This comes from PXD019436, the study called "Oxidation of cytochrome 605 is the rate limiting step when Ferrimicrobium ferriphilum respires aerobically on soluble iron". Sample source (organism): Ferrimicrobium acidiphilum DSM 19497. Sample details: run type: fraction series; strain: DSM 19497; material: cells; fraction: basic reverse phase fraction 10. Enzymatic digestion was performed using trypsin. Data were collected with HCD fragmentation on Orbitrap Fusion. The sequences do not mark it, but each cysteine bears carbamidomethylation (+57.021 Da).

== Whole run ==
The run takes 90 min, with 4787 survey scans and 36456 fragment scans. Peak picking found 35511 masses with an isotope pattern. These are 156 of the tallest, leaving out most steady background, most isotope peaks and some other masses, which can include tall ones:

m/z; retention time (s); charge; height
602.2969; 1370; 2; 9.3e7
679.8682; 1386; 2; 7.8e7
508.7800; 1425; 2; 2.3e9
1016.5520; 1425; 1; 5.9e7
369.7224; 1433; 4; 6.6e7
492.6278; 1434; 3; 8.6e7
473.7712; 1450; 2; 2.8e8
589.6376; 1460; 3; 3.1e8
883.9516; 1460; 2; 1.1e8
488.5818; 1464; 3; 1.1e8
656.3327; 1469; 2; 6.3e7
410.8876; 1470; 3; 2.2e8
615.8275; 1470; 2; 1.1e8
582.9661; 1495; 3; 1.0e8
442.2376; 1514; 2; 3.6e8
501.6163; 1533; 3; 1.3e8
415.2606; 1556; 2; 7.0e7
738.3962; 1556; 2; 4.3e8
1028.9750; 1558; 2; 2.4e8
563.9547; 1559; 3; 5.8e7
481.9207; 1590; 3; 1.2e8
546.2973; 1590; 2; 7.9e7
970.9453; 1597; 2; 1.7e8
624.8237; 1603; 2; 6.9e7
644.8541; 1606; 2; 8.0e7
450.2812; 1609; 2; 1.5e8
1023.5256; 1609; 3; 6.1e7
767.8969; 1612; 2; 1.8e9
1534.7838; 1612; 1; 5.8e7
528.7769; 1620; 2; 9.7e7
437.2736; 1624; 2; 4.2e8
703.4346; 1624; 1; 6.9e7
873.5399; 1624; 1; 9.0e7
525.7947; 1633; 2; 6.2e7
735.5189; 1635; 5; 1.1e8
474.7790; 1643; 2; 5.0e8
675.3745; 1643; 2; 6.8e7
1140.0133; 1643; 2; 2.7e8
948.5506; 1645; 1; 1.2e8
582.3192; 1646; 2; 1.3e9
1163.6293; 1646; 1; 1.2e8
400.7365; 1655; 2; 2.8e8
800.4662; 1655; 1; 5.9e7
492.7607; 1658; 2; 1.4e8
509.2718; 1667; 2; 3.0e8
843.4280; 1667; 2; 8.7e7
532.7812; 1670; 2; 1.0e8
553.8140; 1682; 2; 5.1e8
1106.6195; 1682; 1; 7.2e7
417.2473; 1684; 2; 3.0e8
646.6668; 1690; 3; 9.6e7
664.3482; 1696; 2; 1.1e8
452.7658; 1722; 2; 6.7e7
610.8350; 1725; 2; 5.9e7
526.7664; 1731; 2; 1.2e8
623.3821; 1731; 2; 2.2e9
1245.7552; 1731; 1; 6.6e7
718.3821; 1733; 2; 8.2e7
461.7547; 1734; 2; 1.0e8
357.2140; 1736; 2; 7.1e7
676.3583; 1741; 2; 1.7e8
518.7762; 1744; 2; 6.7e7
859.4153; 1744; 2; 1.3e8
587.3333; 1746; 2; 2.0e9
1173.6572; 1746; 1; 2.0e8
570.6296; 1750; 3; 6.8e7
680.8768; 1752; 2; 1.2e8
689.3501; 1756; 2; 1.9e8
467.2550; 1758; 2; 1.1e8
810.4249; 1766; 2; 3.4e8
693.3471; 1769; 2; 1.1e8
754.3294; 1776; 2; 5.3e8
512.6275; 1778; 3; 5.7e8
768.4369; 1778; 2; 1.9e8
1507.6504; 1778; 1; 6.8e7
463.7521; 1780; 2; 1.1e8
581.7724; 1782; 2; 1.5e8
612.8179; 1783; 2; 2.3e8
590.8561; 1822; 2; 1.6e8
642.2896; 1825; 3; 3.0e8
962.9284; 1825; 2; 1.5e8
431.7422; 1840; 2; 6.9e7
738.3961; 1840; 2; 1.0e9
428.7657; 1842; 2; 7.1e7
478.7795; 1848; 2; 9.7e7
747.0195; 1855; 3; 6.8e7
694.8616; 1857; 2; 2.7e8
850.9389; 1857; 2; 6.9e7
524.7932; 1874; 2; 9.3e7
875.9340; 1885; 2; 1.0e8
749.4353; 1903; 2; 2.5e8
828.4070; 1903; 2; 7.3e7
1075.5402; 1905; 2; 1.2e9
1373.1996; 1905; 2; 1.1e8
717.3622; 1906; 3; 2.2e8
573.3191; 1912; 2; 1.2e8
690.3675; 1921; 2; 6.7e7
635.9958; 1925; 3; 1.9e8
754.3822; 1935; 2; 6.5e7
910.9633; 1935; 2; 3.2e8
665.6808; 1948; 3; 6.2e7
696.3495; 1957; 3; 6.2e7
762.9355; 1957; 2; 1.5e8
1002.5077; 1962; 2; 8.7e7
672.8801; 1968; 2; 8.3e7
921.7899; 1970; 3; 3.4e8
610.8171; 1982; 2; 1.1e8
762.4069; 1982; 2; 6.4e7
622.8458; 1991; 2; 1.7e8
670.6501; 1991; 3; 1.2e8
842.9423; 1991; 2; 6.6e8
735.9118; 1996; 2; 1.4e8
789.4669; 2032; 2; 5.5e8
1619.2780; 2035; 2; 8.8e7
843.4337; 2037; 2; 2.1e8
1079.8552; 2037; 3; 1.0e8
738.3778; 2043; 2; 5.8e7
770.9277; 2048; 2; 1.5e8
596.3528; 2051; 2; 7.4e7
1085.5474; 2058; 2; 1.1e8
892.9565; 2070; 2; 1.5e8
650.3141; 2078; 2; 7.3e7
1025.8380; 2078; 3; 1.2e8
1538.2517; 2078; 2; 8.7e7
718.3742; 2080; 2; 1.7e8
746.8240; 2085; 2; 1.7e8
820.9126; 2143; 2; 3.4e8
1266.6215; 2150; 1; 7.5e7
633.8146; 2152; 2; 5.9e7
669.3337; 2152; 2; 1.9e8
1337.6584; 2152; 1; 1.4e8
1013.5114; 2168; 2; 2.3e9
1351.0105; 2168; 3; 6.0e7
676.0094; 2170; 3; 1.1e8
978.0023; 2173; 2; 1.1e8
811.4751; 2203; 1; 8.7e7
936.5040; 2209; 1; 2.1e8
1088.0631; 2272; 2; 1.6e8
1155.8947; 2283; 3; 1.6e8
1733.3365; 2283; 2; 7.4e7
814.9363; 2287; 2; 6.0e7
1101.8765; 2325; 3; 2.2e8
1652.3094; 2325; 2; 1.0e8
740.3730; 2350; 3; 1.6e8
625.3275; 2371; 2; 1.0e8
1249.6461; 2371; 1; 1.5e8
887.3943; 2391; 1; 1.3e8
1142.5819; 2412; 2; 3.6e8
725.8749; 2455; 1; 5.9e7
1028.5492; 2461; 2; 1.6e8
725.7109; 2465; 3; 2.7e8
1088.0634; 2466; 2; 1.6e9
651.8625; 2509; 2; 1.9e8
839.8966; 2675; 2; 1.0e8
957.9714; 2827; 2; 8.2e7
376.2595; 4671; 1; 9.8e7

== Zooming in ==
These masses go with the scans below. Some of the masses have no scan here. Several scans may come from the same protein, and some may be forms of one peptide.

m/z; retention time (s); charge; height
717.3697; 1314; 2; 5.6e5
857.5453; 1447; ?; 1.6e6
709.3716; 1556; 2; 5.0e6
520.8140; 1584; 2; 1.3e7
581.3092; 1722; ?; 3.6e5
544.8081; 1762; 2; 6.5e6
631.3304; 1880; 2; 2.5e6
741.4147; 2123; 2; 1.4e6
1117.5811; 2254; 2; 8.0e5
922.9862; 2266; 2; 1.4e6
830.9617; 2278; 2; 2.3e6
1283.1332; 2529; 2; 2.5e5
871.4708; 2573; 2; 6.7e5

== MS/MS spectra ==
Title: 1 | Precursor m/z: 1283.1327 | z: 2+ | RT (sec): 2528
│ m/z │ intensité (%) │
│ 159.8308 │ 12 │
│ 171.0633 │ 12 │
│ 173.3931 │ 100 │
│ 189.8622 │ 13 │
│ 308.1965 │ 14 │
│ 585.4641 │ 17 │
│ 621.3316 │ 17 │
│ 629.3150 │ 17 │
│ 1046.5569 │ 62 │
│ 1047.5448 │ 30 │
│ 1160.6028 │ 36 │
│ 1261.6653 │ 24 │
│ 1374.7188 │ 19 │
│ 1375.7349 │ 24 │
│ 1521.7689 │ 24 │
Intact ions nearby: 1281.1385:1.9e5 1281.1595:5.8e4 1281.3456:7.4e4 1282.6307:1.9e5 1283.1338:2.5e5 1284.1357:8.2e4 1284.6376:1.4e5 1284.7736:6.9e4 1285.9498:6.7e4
Marked peaks: {"621.3316": "y5+", "1046.5569": "y9+", "1160.6028": "y10+ +N", "1374.7188": "y12+ +LT", "1521.7689": "y13+ +M(+15.99)"}
Proposed peptides:
  ELVDEDTAGIM(+15.99)LTNPNTLGLFER via the M+1 peak (90%)
Source protein: glycine dehydrogenase (aminomethyl-transferring) (gcvPB, A0A0D8FXH1)

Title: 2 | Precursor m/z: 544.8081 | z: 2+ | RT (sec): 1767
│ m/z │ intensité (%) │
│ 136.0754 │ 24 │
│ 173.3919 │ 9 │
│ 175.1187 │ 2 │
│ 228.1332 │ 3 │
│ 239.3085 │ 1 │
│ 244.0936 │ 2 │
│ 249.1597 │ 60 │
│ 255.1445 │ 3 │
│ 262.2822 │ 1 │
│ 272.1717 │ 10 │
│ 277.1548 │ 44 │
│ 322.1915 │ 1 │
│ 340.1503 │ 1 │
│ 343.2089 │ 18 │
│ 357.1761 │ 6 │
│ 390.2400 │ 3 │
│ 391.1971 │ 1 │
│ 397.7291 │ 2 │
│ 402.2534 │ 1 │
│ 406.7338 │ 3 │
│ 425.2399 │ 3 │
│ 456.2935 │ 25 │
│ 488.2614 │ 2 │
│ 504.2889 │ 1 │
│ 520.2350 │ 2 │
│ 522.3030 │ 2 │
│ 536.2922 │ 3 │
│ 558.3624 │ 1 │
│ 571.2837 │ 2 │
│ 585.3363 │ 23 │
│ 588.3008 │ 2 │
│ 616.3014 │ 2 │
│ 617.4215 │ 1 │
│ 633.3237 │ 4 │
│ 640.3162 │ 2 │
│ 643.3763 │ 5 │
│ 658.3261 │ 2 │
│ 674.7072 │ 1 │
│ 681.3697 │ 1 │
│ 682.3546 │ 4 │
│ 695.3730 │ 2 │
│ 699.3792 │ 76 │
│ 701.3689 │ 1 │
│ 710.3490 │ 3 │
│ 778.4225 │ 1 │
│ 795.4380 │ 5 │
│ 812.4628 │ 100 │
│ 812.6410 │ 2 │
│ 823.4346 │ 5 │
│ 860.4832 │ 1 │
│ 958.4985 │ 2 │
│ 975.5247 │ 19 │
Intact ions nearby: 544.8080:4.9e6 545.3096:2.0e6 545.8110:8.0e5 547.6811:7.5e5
Marked peaks: {"175.1187": "y1+ +R", "272.1717": "y2+ +P", "343.2089": "y3+ +A", "456.2935": "y4+ +I", "585.3363": "y5+ +E", "699.3792": "y6+ +N", "812.4628": "y7+ +I", "406.7338": "y7++", "975.5247": "y8+ +Y", "488.2614": "y8++", "277.1548": "b2+ +LY", "390.2400": "b3+ +I", "633.3237": "b5+ +NE", "255.1445": "y2-NH3+", "681.3697": "y6-H2O+", "682.3546": "y6-NH3+", "795.4380": "y7-NH3+", "397.7291": "y7-H2O++", "958.4985": "y8-NH3+", "616.3014": "b5-NH3+", "249.1597": "a2+", "536.2922": "prec-NH3++", "228.1332": "int IN", "244.0936": "int NE", "357.1761": "int INE", "391.1971": "int YIN", "136.0754": "imm. Y"}
Proposed peptides:
  LYINEIAPR (99%)
Source protein: N5-carboxyaminoimidazole ribonucleotide synthase (purK, A0A0D8FUI0)

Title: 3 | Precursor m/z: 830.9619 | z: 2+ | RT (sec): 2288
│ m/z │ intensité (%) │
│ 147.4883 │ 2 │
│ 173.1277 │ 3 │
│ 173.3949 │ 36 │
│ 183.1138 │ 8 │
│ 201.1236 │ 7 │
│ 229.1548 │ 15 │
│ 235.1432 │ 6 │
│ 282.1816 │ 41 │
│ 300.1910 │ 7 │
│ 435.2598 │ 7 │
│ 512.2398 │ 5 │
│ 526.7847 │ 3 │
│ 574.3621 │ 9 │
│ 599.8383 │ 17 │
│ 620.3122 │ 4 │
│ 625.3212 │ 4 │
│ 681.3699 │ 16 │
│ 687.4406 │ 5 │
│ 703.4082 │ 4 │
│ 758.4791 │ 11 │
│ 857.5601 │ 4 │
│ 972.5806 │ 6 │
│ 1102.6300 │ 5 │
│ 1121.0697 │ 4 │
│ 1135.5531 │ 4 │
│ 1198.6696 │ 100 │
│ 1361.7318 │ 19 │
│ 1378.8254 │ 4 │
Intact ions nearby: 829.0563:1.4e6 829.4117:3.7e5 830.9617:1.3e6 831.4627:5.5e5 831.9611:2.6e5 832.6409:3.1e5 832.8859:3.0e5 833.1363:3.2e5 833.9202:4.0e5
Marked peaks: {"574.3621": "y6+", "687.4406": "y7+ +I", "758.4791": "y8+ +A", "972.5806": "y10+ +DV", "1198.6696": "y12+ +PE", "599.8383": "y12++", "1361.7318": "y13+ +Y", "681.3699": "y13++", "201.1236": "b2+ +VT", "300.1910": "b3+ +V", "183.1138": "b2-H2O+", "282.1816": "b3-H2O+", "173.1277": "a2+", "512.2398": "int PEDVA", "625.3212": "int PEDVAI"}
Proposed peptides:
  VTVYPEDVAIAAATLK (99%)
Source protein: Carbon monoxide dehydrogenase large chain (cutL3, A0A0D8FVU5)

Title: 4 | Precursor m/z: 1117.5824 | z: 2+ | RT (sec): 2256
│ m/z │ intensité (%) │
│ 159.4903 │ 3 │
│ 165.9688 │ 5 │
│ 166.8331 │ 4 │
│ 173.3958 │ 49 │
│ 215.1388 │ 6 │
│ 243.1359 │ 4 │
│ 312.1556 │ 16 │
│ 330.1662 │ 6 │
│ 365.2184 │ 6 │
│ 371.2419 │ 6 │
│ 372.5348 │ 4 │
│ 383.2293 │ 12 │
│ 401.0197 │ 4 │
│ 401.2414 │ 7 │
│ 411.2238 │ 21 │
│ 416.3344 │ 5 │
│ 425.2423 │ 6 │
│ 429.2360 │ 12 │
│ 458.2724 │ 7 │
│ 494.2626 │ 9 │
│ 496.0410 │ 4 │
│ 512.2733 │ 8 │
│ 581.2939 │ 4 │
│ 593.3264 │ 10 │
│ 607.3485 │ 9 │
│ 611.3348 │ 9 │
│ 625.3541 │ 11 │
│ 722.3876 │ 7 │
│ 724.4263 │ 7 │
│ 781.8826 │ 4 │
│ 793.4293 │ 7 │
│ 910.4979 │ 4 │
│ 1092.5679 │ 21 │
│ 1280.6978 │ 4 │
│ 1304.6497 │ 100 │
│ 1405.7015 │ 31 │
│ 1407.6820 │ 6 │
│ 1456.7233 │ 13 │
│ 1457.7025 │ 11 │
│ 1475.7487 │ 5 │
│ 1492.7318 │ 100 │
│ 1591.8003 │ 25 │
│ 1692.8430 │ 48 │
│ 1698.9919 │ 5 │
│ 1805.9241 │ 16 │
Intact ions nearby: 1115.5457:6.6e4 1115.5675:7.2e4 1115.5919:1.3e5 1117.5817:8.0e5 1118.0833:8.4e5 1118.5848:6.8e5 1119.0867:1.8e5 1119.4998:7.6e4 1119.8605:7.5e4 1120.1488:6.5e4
Marked peaks: {"371.2419": "y3+ +PVR", "458.2724": "y4+ +S", "722.3876": "y6+ +TY", "793.4293": "y7+ +A", "1092.5679": "y10+ +GEI", "1304.6497": "y12+ +PD", "1405.7015": "y13+ +T", "1492.7318": "y14+ +S", "1591.8003": "y15+ +V", "1692.8430": "y16+ +T", "1805.9241": "y17+ +I", "243.1359": "b2+ +EI", "330.1662": "b3+ +S", "429.2360": "b4+ +V", "312.1556": "b3-H2O+", "411.2238": "b4-H2O+", "625.3541": "b6-H2O+", "724.4263": "b7-H2O+", "215.1388": "a2+", "401.2414": "a4+"}
Proposed peptides:
  EISVITVSTPDGEIATYSPVR (99%)
Source protein: N5-carboxyaminoimidazole ribonucleotide synthase (purK, A0A0D8FUI0)

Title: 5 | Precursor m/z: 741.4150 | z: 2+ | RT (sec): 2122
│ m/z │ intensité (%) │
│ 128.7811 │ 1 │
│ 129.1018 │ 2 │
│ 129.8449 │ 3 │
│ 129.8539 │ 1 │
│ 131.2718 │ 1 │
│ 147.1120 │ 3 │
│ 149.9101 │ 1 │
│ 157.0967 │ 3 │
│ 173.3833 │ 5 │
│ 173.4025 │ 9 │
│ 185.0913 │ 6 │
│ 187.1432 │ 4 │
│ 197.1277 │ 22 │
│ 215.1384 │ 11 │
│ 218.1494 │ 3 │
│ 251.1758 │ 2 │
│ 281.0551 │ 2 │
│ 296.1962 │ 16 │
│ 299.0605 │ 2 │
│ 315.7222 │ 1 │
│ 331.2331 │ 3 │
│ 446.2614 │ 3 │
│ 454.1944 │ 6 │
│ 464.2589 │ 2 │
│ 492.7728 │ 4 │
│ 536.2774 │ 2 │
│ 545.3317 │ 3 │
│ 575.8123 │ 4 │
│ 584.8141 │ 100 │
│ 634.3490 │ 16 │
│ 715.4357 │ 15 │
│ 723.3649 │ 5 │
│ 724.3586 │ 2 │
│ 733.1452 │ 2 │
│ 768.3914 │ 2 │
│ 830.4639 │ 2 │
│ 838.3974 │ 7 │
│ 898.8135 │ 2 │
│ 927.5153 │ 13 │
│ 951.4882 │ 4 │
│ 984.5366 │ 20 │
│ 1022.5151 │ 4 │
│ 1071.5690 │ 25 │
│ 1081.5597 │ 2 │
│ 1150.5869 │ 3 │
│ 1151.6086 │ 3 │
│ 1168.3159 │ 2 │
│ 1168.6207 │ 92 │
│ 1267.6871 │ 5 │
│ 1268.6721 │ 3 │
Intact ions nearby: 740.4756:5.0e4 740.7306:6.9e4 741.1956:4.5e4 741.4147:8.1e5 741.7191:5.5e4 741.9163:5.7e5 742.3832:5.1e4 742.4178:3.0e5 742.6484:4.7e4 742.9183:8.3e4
Marked peaks: {"147.1120": "y1+ +K", "218.1494": "y2+ +A", "331.2331": "y3+ +L", "446.2614": "y4+ +D", "545.3317": "y5+ +V", "715.4357": "y7+ +GL", "830.4639": "y8+ +D", "927.5153": "y9+ +P", "464.2589": "y9++", "984.5366": "y10+ +G", "492.7728": "y10++", "1071.5690": "y11+ +S", "1168.6207": "y12+ +P", "584.8141": "y12++", "1267.6871": "y13+ +V", "634.3490": "y13++", "215.1384": "b2+ +IT", "1151.6086": "b12+", "129.1018": "y1-H2O+", "575.8123": "y12-H2O++", "197.1277": "b2-H2O+", "296.1962": "b3-H2O+", "187.1432": "a2+", "157.0967": "int PS-CO", "185.0913": "int PS", "454.1944": "int PSGPD"}
Proposed peptides:
  ITVPSGPDGLVDLAK (99%)
Source protein: glycine dehydrogenase (aminomethyl-transferring) (gcvPB, A0A0D8FXH1)

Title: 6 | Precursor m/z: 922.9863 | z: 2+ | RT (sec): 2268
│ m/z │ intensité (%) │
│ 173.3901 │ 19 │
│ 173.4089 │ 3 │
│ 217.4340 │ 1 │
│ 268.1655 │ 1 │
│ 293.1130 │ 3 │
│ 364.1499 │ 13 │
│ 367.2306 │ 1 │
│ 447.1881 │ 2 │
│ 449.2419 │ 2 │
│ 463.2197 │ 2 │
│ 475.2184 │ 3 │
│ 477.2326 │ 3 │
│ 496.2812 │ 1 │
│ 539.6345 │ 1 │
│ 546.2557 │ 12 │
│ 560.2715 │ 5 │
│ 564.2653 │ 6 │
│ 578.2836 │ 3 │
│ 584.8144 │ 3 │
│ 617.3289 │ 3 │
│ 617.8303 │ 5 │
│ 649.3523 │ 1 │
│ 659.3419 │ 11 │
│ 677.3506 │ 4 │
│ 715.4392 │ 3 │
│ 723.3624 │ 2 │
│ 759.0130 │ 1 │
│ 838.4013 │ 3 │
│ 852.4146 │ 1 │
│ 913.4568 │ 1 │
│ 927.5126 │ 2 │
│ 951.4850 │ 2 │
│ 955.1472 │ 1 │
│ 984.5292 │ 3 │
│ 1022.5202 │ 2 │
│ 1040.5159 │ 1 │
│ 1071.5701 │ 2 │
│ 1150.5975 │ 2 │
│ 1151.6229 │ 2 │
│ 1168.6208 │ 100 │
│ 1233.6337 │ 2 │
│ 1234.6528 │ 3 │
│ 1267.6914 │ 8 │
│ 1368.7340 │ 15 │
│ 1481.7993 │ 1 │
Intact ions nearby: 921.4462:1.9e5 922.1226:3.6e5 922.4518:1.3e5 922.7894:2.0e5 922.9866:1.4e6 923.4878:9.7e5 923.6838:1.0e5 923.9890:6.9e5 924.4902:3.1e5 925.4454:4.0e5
Compared with scan 5, this peptide measures about 363.14 Da heavier. Recurring here: that scan's y7+, y9+, y10+, y11+, y12+, y12++ and y13+. Moved by the same mass: that scan's b2+ to 578.2836 (b5+ here).
Marked peaks: {"715.4392": "y7+", "927.5126": "y9+ +PD", "984.5292": "y10+ +G", "1071.5701": "y11+ +S", "1168.6208": "y12+ +P", "584.8144": "y12++", "1267.6914": "y13+ +V", "1368.7340": "y14+ +T", "293.1130": "b2+ +YE", "364.1499": "b3+ +A", "477.2326": "b4+ +I", "578.2836": "b5+ +T", "677.3506": "b6+ +V", "1150.5975": "y12-H2O+", "560.2715": "b5-H2O+", "659.3419": "b6-H2O+", "449.2419": "a4+", "649.3523": "a6+"}
Proposed peptides:
  YEAITVPSGPDGLVDLAK (99%)
Source protein: glycine dehydrogenase (aminomethyl-transferring) (gcvPB, A0A0D8FXH1)

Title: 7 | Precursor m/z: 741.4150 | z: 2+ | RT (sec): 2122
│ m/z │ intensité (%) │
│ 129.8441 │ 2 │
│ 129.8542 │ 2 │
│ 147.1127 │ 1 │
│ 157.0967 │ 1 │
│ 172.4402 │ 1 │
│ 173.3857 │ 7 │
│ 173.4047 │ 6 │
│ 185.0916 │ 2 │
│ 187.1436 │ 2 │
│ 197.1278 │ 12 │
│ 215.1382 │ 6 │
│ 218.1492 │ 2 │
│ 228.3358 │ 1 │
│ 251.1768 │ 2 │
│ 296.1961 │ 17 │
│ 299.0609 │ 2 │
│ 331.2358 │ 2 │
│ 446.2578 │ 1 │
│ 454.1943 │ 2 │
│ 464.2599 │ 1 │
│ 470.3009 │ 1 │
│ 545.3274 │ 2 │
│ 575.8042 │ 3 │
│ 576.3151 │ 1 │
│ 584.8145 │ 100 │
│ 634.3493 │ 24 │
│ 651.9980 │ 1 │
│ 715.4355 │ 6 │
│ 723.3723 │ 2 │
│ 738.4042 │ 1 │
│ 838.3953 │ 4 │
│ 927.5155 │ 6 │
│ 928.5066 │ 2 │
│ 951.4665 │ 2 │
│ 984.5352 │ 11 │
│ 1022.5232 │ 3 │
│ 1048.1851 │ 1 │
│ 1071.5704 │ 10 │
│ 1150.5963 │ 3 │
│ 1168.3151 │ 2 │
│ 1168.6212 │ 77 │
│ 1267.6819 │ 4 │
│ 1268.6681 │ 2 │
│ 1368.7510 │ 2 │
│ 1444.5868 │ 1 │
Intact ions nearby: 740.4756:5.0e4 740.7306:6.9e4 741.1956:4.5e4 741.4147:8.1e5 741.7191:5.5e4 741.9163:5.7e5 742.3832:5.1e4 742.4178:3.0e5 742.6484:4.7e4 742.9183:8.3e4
The same precursor as scan 5 and at about the same time. Shared peaks include that scan's y9+, y9++, y10+, y11+, y12+, y12++, y13+ and y13++.
Marked peaks: {"147.1127": "y1+ +K", "218.1492": "y2+ +A", "331.2358": "y3+ +L", "446.2578": "y4+ +D", "545.3274": "y5+ +V", "715.4355": "y7+ +GL", "927.5155": "y9+ +PD", "464.2599": "y9++", "984.5352": "y10+ +G", "1071.5704": "y11+ +S", "1168.6212": "y12+ +P", "584.8145": "y12++", "1267.6819": "y13+ +V", "634.3493": "y13++", "1368.7510": "y14+ +T", "215.1382": "b2+ +IT", "1150.5963": "y12-H2O+", "575.8042": "y12-H2O++", "197.1278": "b2-H2O+", "296.1961": "b3-H2O+", "187.1436": "a2+", "157.0967": "int PS-CO", "185.0916": "int PS", "454.1943": "int PSGPD"}
Proposed peptides:
  ITVPSGPDGLVDLAK (99%)
Source protein: glycine dehydrogenase (aminomethyl-transferring) (gcvPB, A0A0D8FXH1)

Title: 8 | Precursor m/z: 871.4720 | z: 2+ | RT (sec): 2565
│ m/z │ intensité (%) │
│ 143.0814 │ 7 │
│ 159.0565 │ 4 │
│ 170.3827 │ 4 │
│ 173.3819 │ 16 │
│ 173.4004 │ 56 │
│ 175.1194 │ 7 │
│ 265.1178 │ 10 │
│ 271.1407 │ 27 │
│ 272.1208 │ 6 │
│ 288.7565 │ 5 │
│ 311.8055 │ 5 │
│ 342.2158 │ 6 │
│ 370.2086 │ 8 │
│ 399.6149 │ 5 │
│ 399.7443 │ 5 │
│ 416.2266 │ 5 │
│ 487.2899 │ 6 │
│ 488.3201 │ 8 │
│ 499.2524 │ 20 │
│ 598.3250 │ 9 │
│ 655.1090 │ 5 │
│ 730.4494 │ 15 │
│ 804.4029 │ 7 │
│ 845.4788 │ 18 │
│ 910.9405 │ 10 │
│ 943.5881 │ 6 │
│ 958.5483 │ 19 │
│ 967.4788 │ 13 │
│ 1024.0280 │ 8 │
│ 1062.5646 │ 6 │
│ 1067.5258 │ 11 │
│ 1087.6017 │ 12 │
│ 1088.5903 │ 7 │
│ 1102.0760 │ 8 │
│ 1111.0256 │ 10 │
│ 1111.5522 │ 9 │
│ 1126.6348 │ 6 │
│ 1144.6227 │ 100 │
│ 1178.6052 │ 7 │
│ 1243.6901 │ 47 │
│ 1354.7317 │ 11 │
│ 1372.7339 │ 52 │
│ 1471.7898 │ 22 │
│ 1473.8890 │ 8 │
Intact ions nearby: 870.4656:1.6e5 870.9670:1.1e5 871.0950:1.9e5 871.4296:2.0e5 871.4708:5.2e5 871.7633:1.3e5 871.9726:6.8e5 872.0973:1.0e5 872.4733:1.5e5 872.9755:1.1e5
Marked peaks: {"175.1194": "y1+ +R", "488.3201": "y4+ +SLL", "730.4494": "y6+ +IE", "845.4788": "y7+ +D", "1087.6017": "y9+ +EL", "1144.6227": "y10+ +G", "1243.6901": "y11+ +V", "1372.7339": "y12+ +Q(+0.98)", "1471.7898": "y13+ +V", "143.0814": "b2+ +AA", "271.1407": "b3+ +Q", "370.2086": "b4+ +V", "499.2524": "b5+ +Q(+0.98)", "598.3250": "b6+ +V", "1354.7317": "y12-H2O+", "342.2158": "a4+"}
Proposed peptides:
  AAQVQ(+0.98)VGELDIESLLR (99%)
Source protein: N5-carboxyaminoimidazole ribonucleotide synthase (purK, A0A0D8FUI0)

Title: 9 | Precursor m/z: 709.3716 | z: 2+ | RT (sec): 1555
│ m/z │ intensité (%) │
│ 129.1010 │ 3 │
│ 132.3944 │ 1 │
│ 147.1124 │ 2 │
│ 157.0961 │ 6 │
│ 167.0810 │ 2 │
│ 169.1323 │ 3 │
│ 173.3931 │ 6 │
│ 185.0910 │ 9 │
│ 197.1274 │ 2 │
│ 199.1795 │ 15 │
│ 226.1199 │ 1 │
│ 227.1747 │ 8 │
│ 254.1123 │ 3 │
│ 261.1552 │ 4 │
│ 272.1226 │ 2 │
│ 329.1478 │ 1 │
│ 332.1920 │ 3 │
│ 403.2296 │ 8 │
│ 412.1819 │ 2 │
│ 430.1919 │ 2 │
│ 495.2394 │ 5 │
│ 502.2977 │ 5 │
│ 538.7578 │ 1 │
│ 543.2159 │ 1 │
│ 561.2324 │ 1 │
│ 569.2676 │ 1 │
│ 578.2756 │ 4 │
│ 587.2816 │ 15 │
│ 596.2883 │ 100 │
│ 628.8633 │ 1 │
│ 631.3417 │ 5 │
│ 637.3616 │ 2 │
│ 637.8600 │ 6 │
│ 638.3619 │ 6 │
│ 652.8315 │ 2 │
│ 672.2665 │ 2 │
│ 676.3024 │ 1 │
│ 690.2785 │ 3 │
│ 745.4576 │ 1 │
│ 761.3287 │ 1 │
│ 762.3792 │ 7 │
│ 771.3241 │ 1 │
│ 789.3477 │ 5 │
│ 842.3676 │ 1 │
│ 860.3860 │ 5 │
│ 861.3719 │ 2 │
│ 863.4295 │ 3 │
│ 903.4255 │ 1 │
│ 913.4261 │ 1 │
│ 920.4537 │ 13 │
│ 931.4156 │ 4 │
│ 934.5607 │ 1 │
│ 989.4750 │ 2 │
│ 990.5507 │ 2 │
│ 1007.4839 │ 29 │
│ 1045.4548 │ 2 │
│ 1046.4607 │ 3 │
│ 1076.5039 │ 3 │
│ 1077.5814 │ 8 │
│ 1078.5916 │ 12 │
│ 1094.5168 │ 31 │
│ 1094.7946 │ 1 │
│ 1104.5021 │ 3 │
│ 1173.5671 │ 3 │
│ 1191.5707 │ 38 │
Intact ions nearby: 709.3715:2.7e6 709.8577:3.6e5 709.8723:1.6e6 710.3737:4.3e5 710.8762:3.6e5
Marked peaks: {"147.1124": "y1+ +K", "261.1552": "y2+ +N", "332.1920": "y3+ +A", "403.2296": "y4+ +A", "502.2977": "y5+ +V", "631.3417": "y6+ +E", "762.3792": "y7+ +M", "863.4295": "y8+ +T", "920.4537": "y9+ +G", "1007.4839": "y10+ +S", "1094.5168": "y11+ +S", "1191.5707": "y12+ +P", "596.2883": "y12++", "652.8315": "y13++ +L", "227.1747": "b2+ +LL", "129.1010": "y1-H2O+", "903.4255": "y9-NH3+", "989.4750": "y10-H2O+", "495.2394": "y10-H2O++", "1076.5039": "y11-H2O+", "538.7578": "y11-H2O++", "1173.5671": "y12-H2O+", "587.2816": "y12-H2O++", "199.1795": "a2+", "157.0961": "int PS-CO", "167.0810": "int PS-H2O", "185.0910": "int PS", "254.1123": "int PSS-H2O", "272.1226": "int PSS", "329.1478": "int PSSG", "430.1919": "int PSSGT", "561.2324": "int PSSGTM"}
Proposed peptides:
  LLPSSGTMEVAANK (99%)
Source protein: N5-carboxyaminoimidazole ribonucleotide synthase (purK, A0A0D8FUI0)

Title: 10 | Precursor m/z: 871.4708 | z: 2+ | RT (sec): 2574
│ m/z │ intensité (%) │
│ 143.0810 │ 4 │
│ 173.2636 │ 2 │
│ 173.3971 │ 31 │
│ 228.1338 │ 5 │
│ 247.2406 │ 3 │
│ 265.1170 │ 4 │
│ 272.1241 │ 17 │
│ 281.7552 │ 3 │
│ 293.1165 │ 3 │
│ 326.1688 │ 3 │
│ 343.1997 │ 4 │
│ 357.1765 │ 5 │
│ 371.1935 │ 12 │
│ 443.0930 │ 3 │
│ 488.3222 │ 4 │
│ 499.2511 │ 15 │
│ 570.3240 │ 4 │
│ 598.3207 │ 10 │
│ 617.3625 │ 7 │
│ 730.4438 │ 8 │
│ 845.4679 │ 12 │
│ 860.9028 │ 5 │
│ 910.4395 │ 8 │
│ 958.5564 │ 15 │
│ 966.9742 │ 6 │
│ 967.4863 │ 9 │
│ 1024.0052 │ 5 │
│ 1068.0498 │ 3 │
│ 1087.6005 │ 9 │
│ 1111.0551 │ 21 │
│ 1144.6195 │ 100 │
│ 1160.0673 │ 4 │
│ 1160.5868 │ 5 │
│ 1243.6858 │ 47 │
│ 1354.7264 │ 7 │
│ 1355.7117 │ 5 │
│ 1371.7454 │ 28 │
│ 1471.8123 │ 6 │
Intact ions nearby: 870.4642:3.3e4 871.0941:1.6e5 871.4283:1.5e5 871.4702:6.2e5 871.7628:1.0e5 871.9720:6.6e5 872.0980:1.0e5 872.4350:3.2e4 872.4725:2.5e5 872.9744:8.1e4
The same precursor as scan 8 and at about the same time. A modification may sit on another residue here, which would move the fragments between the two sites. The peaks in common include that scan's b5+, b6+, y4+, y6+, y7+, y9+, y10+ and y11+.
Marked peaks: {"488.3222": "y4+", "617.3625": "y5+ +E", "730.4438": "y6+ +I", "845.4679": "y7+ +D", "958.5564": "y8+ +L", "1087.6005": "y9+ +E", "1144.6195": "y10+ +G", "1243.6858": "y11+ +V", "1371.7454": "y12+ +Q", "143.0810": "b2+ +AA", "272.1241": "b3+ +Q(+0.98)", "371.1935": "b4+ +V", "499.2511": "b5+ +Q", "598.3207": "b6+ +V", "1354.7264": "y12-NH3+", "343.1997": "a4+", "570.3240": "a6+", "228.1338": "int VQ", "357.1765": "int Q(+0.98)VQ"}
Proposed peptides:
  AAQ(+0.98)VQVGELDIESLLR (98%)
Source protein: N5-carboxyaminoimidazole ribonucleotide synthase (purK, A0A0D8FUI0)

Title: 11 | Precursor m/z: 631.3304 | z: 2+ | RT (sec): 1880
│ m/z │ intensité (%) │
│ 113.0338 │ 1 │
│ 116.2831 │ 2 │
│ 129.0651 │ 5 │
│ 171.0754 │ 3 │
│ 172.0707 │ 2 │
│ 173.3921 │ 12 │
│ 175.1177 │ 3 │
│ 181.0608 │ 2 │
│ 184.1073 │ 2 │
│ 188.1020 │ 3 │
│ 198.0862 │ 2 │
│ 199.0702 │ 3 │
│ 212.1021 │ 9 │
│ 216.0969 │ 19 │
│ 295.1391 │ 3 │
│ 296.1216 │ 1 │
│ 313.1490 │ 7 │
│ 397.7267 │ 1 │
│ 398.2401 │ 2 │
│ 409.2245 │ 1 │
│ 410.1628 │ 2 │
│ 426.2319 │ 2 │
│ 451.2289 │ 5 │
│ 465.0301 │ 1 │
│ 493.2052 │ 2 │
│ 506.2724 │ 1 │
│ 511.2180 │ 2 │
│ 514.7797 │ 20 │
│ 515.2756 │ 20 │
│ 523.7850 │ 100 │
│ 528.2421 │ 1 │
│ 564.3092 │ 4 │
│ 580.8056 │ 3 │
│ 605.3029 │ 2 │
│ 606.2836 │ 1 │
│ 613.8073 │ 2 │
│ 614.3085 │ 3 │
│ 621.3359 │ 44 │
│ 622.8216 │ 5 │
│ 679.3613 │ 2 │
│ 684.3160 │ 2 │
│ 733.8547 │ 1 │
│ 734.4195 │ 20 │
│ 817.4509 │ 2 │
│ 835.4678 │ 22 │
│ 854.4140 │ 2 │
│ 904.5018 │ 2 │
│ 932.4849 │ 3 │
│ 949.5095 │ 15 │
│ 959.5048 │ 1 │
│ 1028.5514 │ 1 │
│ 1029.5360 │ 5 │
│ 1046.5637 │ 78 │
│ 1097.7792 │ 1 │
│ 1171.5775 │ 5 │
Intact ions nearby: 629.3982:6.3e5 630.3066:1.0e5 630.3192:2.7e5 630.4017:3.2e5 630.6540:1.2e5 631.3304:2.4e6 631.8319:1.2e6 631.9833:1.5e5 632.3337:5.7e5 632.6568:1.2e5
Marked peaks: {"175.1177": "y1+ +R", "451.2289": "y3+ +FE", "564.3092": "y4+ +L", "621.3359": "y5+ +G", "734.4195": "y6+ +L", "835.4678": "y7+ +T", "949.5095": "y8+ +N", "1046.5637": "y9+ +P", "523.7850": "y9++", "580.8056": "y10++ +N", "216.0969": "b2+ +TN", "313.1490": "b3+ +P", "528.2421": "b5+ +NT", "817.4509": "y7-H2O+", "932.4849": "y8-NH3+", "1028.5514": "y9-H2O+", "1029.5360": "y9-NH3+", "514.7797": "y9-H2O++", "515.2756": "y9-NH3++", "198.0862": "b2-H2O+", "199.0702": "b2-NH3+", "295.1391": "b3-H2O+", "296.1216": "b3-NH3+", "410.1628": "b4-NH3+", "511.2180": "b5-NH3+", "188.1020": "a2+", "622.8216": "prec-NH3++", "184.1073": "int NP-CO", "212.1021": "int NP", "426.2319": "int PNTL"}
Proposed peptides:
  TNPNTLGLFER (99%)
Source protein: glycine dehydrogenase (aminomethyl-transferring) (gcvPB, A0A0D8FXH1)

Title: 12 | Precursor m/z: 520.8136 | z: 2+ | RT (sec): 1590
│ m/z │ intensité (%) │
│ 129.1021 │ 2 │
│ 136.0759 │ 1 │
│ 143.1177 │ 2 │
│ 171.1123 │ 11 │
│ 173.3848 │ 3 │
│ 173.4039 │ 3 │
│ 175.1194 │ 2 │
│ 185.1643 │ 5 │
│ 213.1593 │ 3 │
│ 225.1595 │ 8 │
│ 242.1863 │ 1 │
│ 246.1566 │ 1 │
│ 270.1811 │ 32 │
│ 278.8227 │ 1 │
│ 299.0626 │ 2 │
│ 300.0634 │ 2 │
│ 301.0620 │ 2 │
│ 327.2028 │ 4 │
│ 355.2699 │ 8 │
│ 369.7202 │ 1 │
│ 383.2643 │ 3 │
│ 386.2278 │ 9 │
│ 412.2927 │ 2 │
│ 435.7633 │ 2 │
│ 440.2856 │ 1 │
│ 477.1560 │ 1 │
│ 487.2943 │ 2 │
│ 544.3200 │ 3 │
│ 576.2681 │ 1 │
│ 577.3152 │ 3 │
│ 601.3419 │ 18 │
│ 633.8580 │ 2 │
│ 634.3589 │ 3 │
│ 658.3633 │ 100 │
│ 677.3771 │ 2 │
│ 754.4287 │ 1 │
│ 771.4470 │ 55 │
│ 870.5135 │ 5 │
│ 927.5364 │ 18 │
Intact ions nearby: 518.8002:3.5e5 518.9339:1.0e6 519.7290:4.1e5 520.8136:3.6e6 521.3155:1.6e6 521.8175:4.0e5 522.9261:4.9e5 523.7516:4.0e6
Marked peaks: {"175.1194": "y1+ +R", "246.1566": "y2+ +A", "487.2943": "y4+ +QL", "544.3200": "y5+ +G", "601.3419": "y6+ +G", "658.3633": "y7+ +G", "771.4470": "y8+ +I", "386.2278": "y8++", "870.5135": "y9+ +V", "435.7633": "y9++", "927.5364": "y10+ +G", "171.1123": "b2+ +IG", "270.1811": "b3+ +V", "383.2643": "b4+ +I", "440.2856": "b5+ +G", "754.4287": "y8-NH3+", "143.1177": "a2+", "242.1863": "a3+", "355.2699": "a4+", "412.2927": "a5+", "185.1643": "int VI-CO", "213.1593": "int VI", "327.2028": "int GVIG"}
Proposed peptides:
  IGVIGGGQLAR (99%)
Source protein: N5-carboxyaminoimidazole ribonucleotide synthase (purK, A0A0D8FUI0)

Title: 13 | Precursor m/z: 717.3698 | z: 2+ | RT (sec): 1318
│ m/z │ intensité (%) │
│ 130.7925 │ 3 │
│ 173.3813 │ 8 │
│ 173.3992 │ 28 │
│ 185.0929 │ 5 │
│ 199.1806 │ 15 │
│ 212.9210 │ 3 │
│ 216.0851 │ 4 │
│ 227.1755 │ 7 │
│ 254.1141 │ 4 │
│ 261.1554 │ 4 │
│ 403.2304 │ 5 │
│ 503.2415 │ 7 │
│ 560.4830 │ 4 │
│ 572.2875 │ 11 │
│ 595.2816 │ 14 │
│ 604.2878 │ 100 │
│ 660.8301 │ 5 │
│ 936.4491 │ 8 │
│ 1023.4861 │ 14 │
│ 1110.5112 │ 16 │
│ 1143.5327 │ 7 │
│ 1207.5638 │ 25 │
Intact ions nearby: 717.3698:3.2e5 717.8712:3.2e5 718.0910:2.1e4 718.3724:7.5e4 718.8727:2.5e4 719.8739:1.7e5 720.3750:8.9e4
Compared with scan 9, the neutral mass is about 16.00 Da heavier. Shared peaks include scan 9's b2+, y2+ and y4+. Shifted by that mass, divided by the ion's charge: scan 9's y9+ to 936.4491, y10+ to 1023.4861, y11+ to 1110.5112, y12+ to 1207.5638, y12++ to 604.2878.
Marked peaks: {"261.1554": "y2+ +NK", "403.2304": "y4+ +AA", "936.4491": "y9+", "1023.4861": "y10+ +S", "1110.5112": "y11+ +S", "1207.5638": "y12+ +P", "604.2878": "y12++", "660.8301": "y13++ +L", "227.1755": "b2+ +LL", "503.2415": "y10-H2O++", "572.2875": "y12-CH4SO++", "595.2816": "y12-H2O++", "199.1806": "a2+", "185.0929": "int PS"}
Proposed peptides:
  LLPSSGTM(+15.99)EVAANK (99%)
Source protein: N5-carboxyaminoimidazole ribonucleotide synthase (purK, A0A0D8FUI0)

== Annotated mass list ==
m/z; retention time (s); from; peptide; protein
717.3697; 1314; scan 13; LLPSSGTM(+15.99)EVAANK; purK
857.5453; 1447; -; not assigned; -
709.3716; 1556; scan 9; LLPSSGTMEVAANK; purK
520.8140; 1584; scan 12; IGVIGGGQLAR; purK
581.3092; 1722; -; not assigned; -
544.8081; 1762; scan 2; LYINEIAPR; purK
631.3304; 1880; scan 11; TNPNTLGLFER; gcvPB
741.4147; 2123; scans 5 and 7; ITVPSGPDGLVDLAK; gcvPB
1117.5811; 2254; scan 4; EISVITVSTPDGEIATYSPVR; purK
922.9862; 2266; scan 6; YEAITVPSGPDGLVDLAK; gcvPB
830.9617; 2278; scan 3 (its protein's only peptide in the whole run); VTVYPEDVAIAAATLK; cutL3 (rests on one peptide)
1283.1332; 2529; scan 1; ELVDEDTAGIM(+15.99)LTNPNTLGLFER via the M+1 peak; gcvPB
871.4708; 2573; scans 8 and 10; AAQVQ(+0.98)VGELDIESLLR; purK

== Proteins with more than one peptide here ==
- Scans 1, 5, 6, 7 and 11: 4 peptides of glycine dehydrogenase (aminomethyl-transferring) (gcvPB, A0A0D8FXH1). These scans cover residues 200-217 and 220-242 of its 504 residues.
- Scans 2, 4, 8, 9, 10, 12 and 13: 5 peptides of N5-carboxyaminoimidazole ribonucleotide synthase (purK, A0A0D8FUI0). These scans cover residues 5-15, 43-58, 88-101, 175-195 and 248-256 of its 358 residues.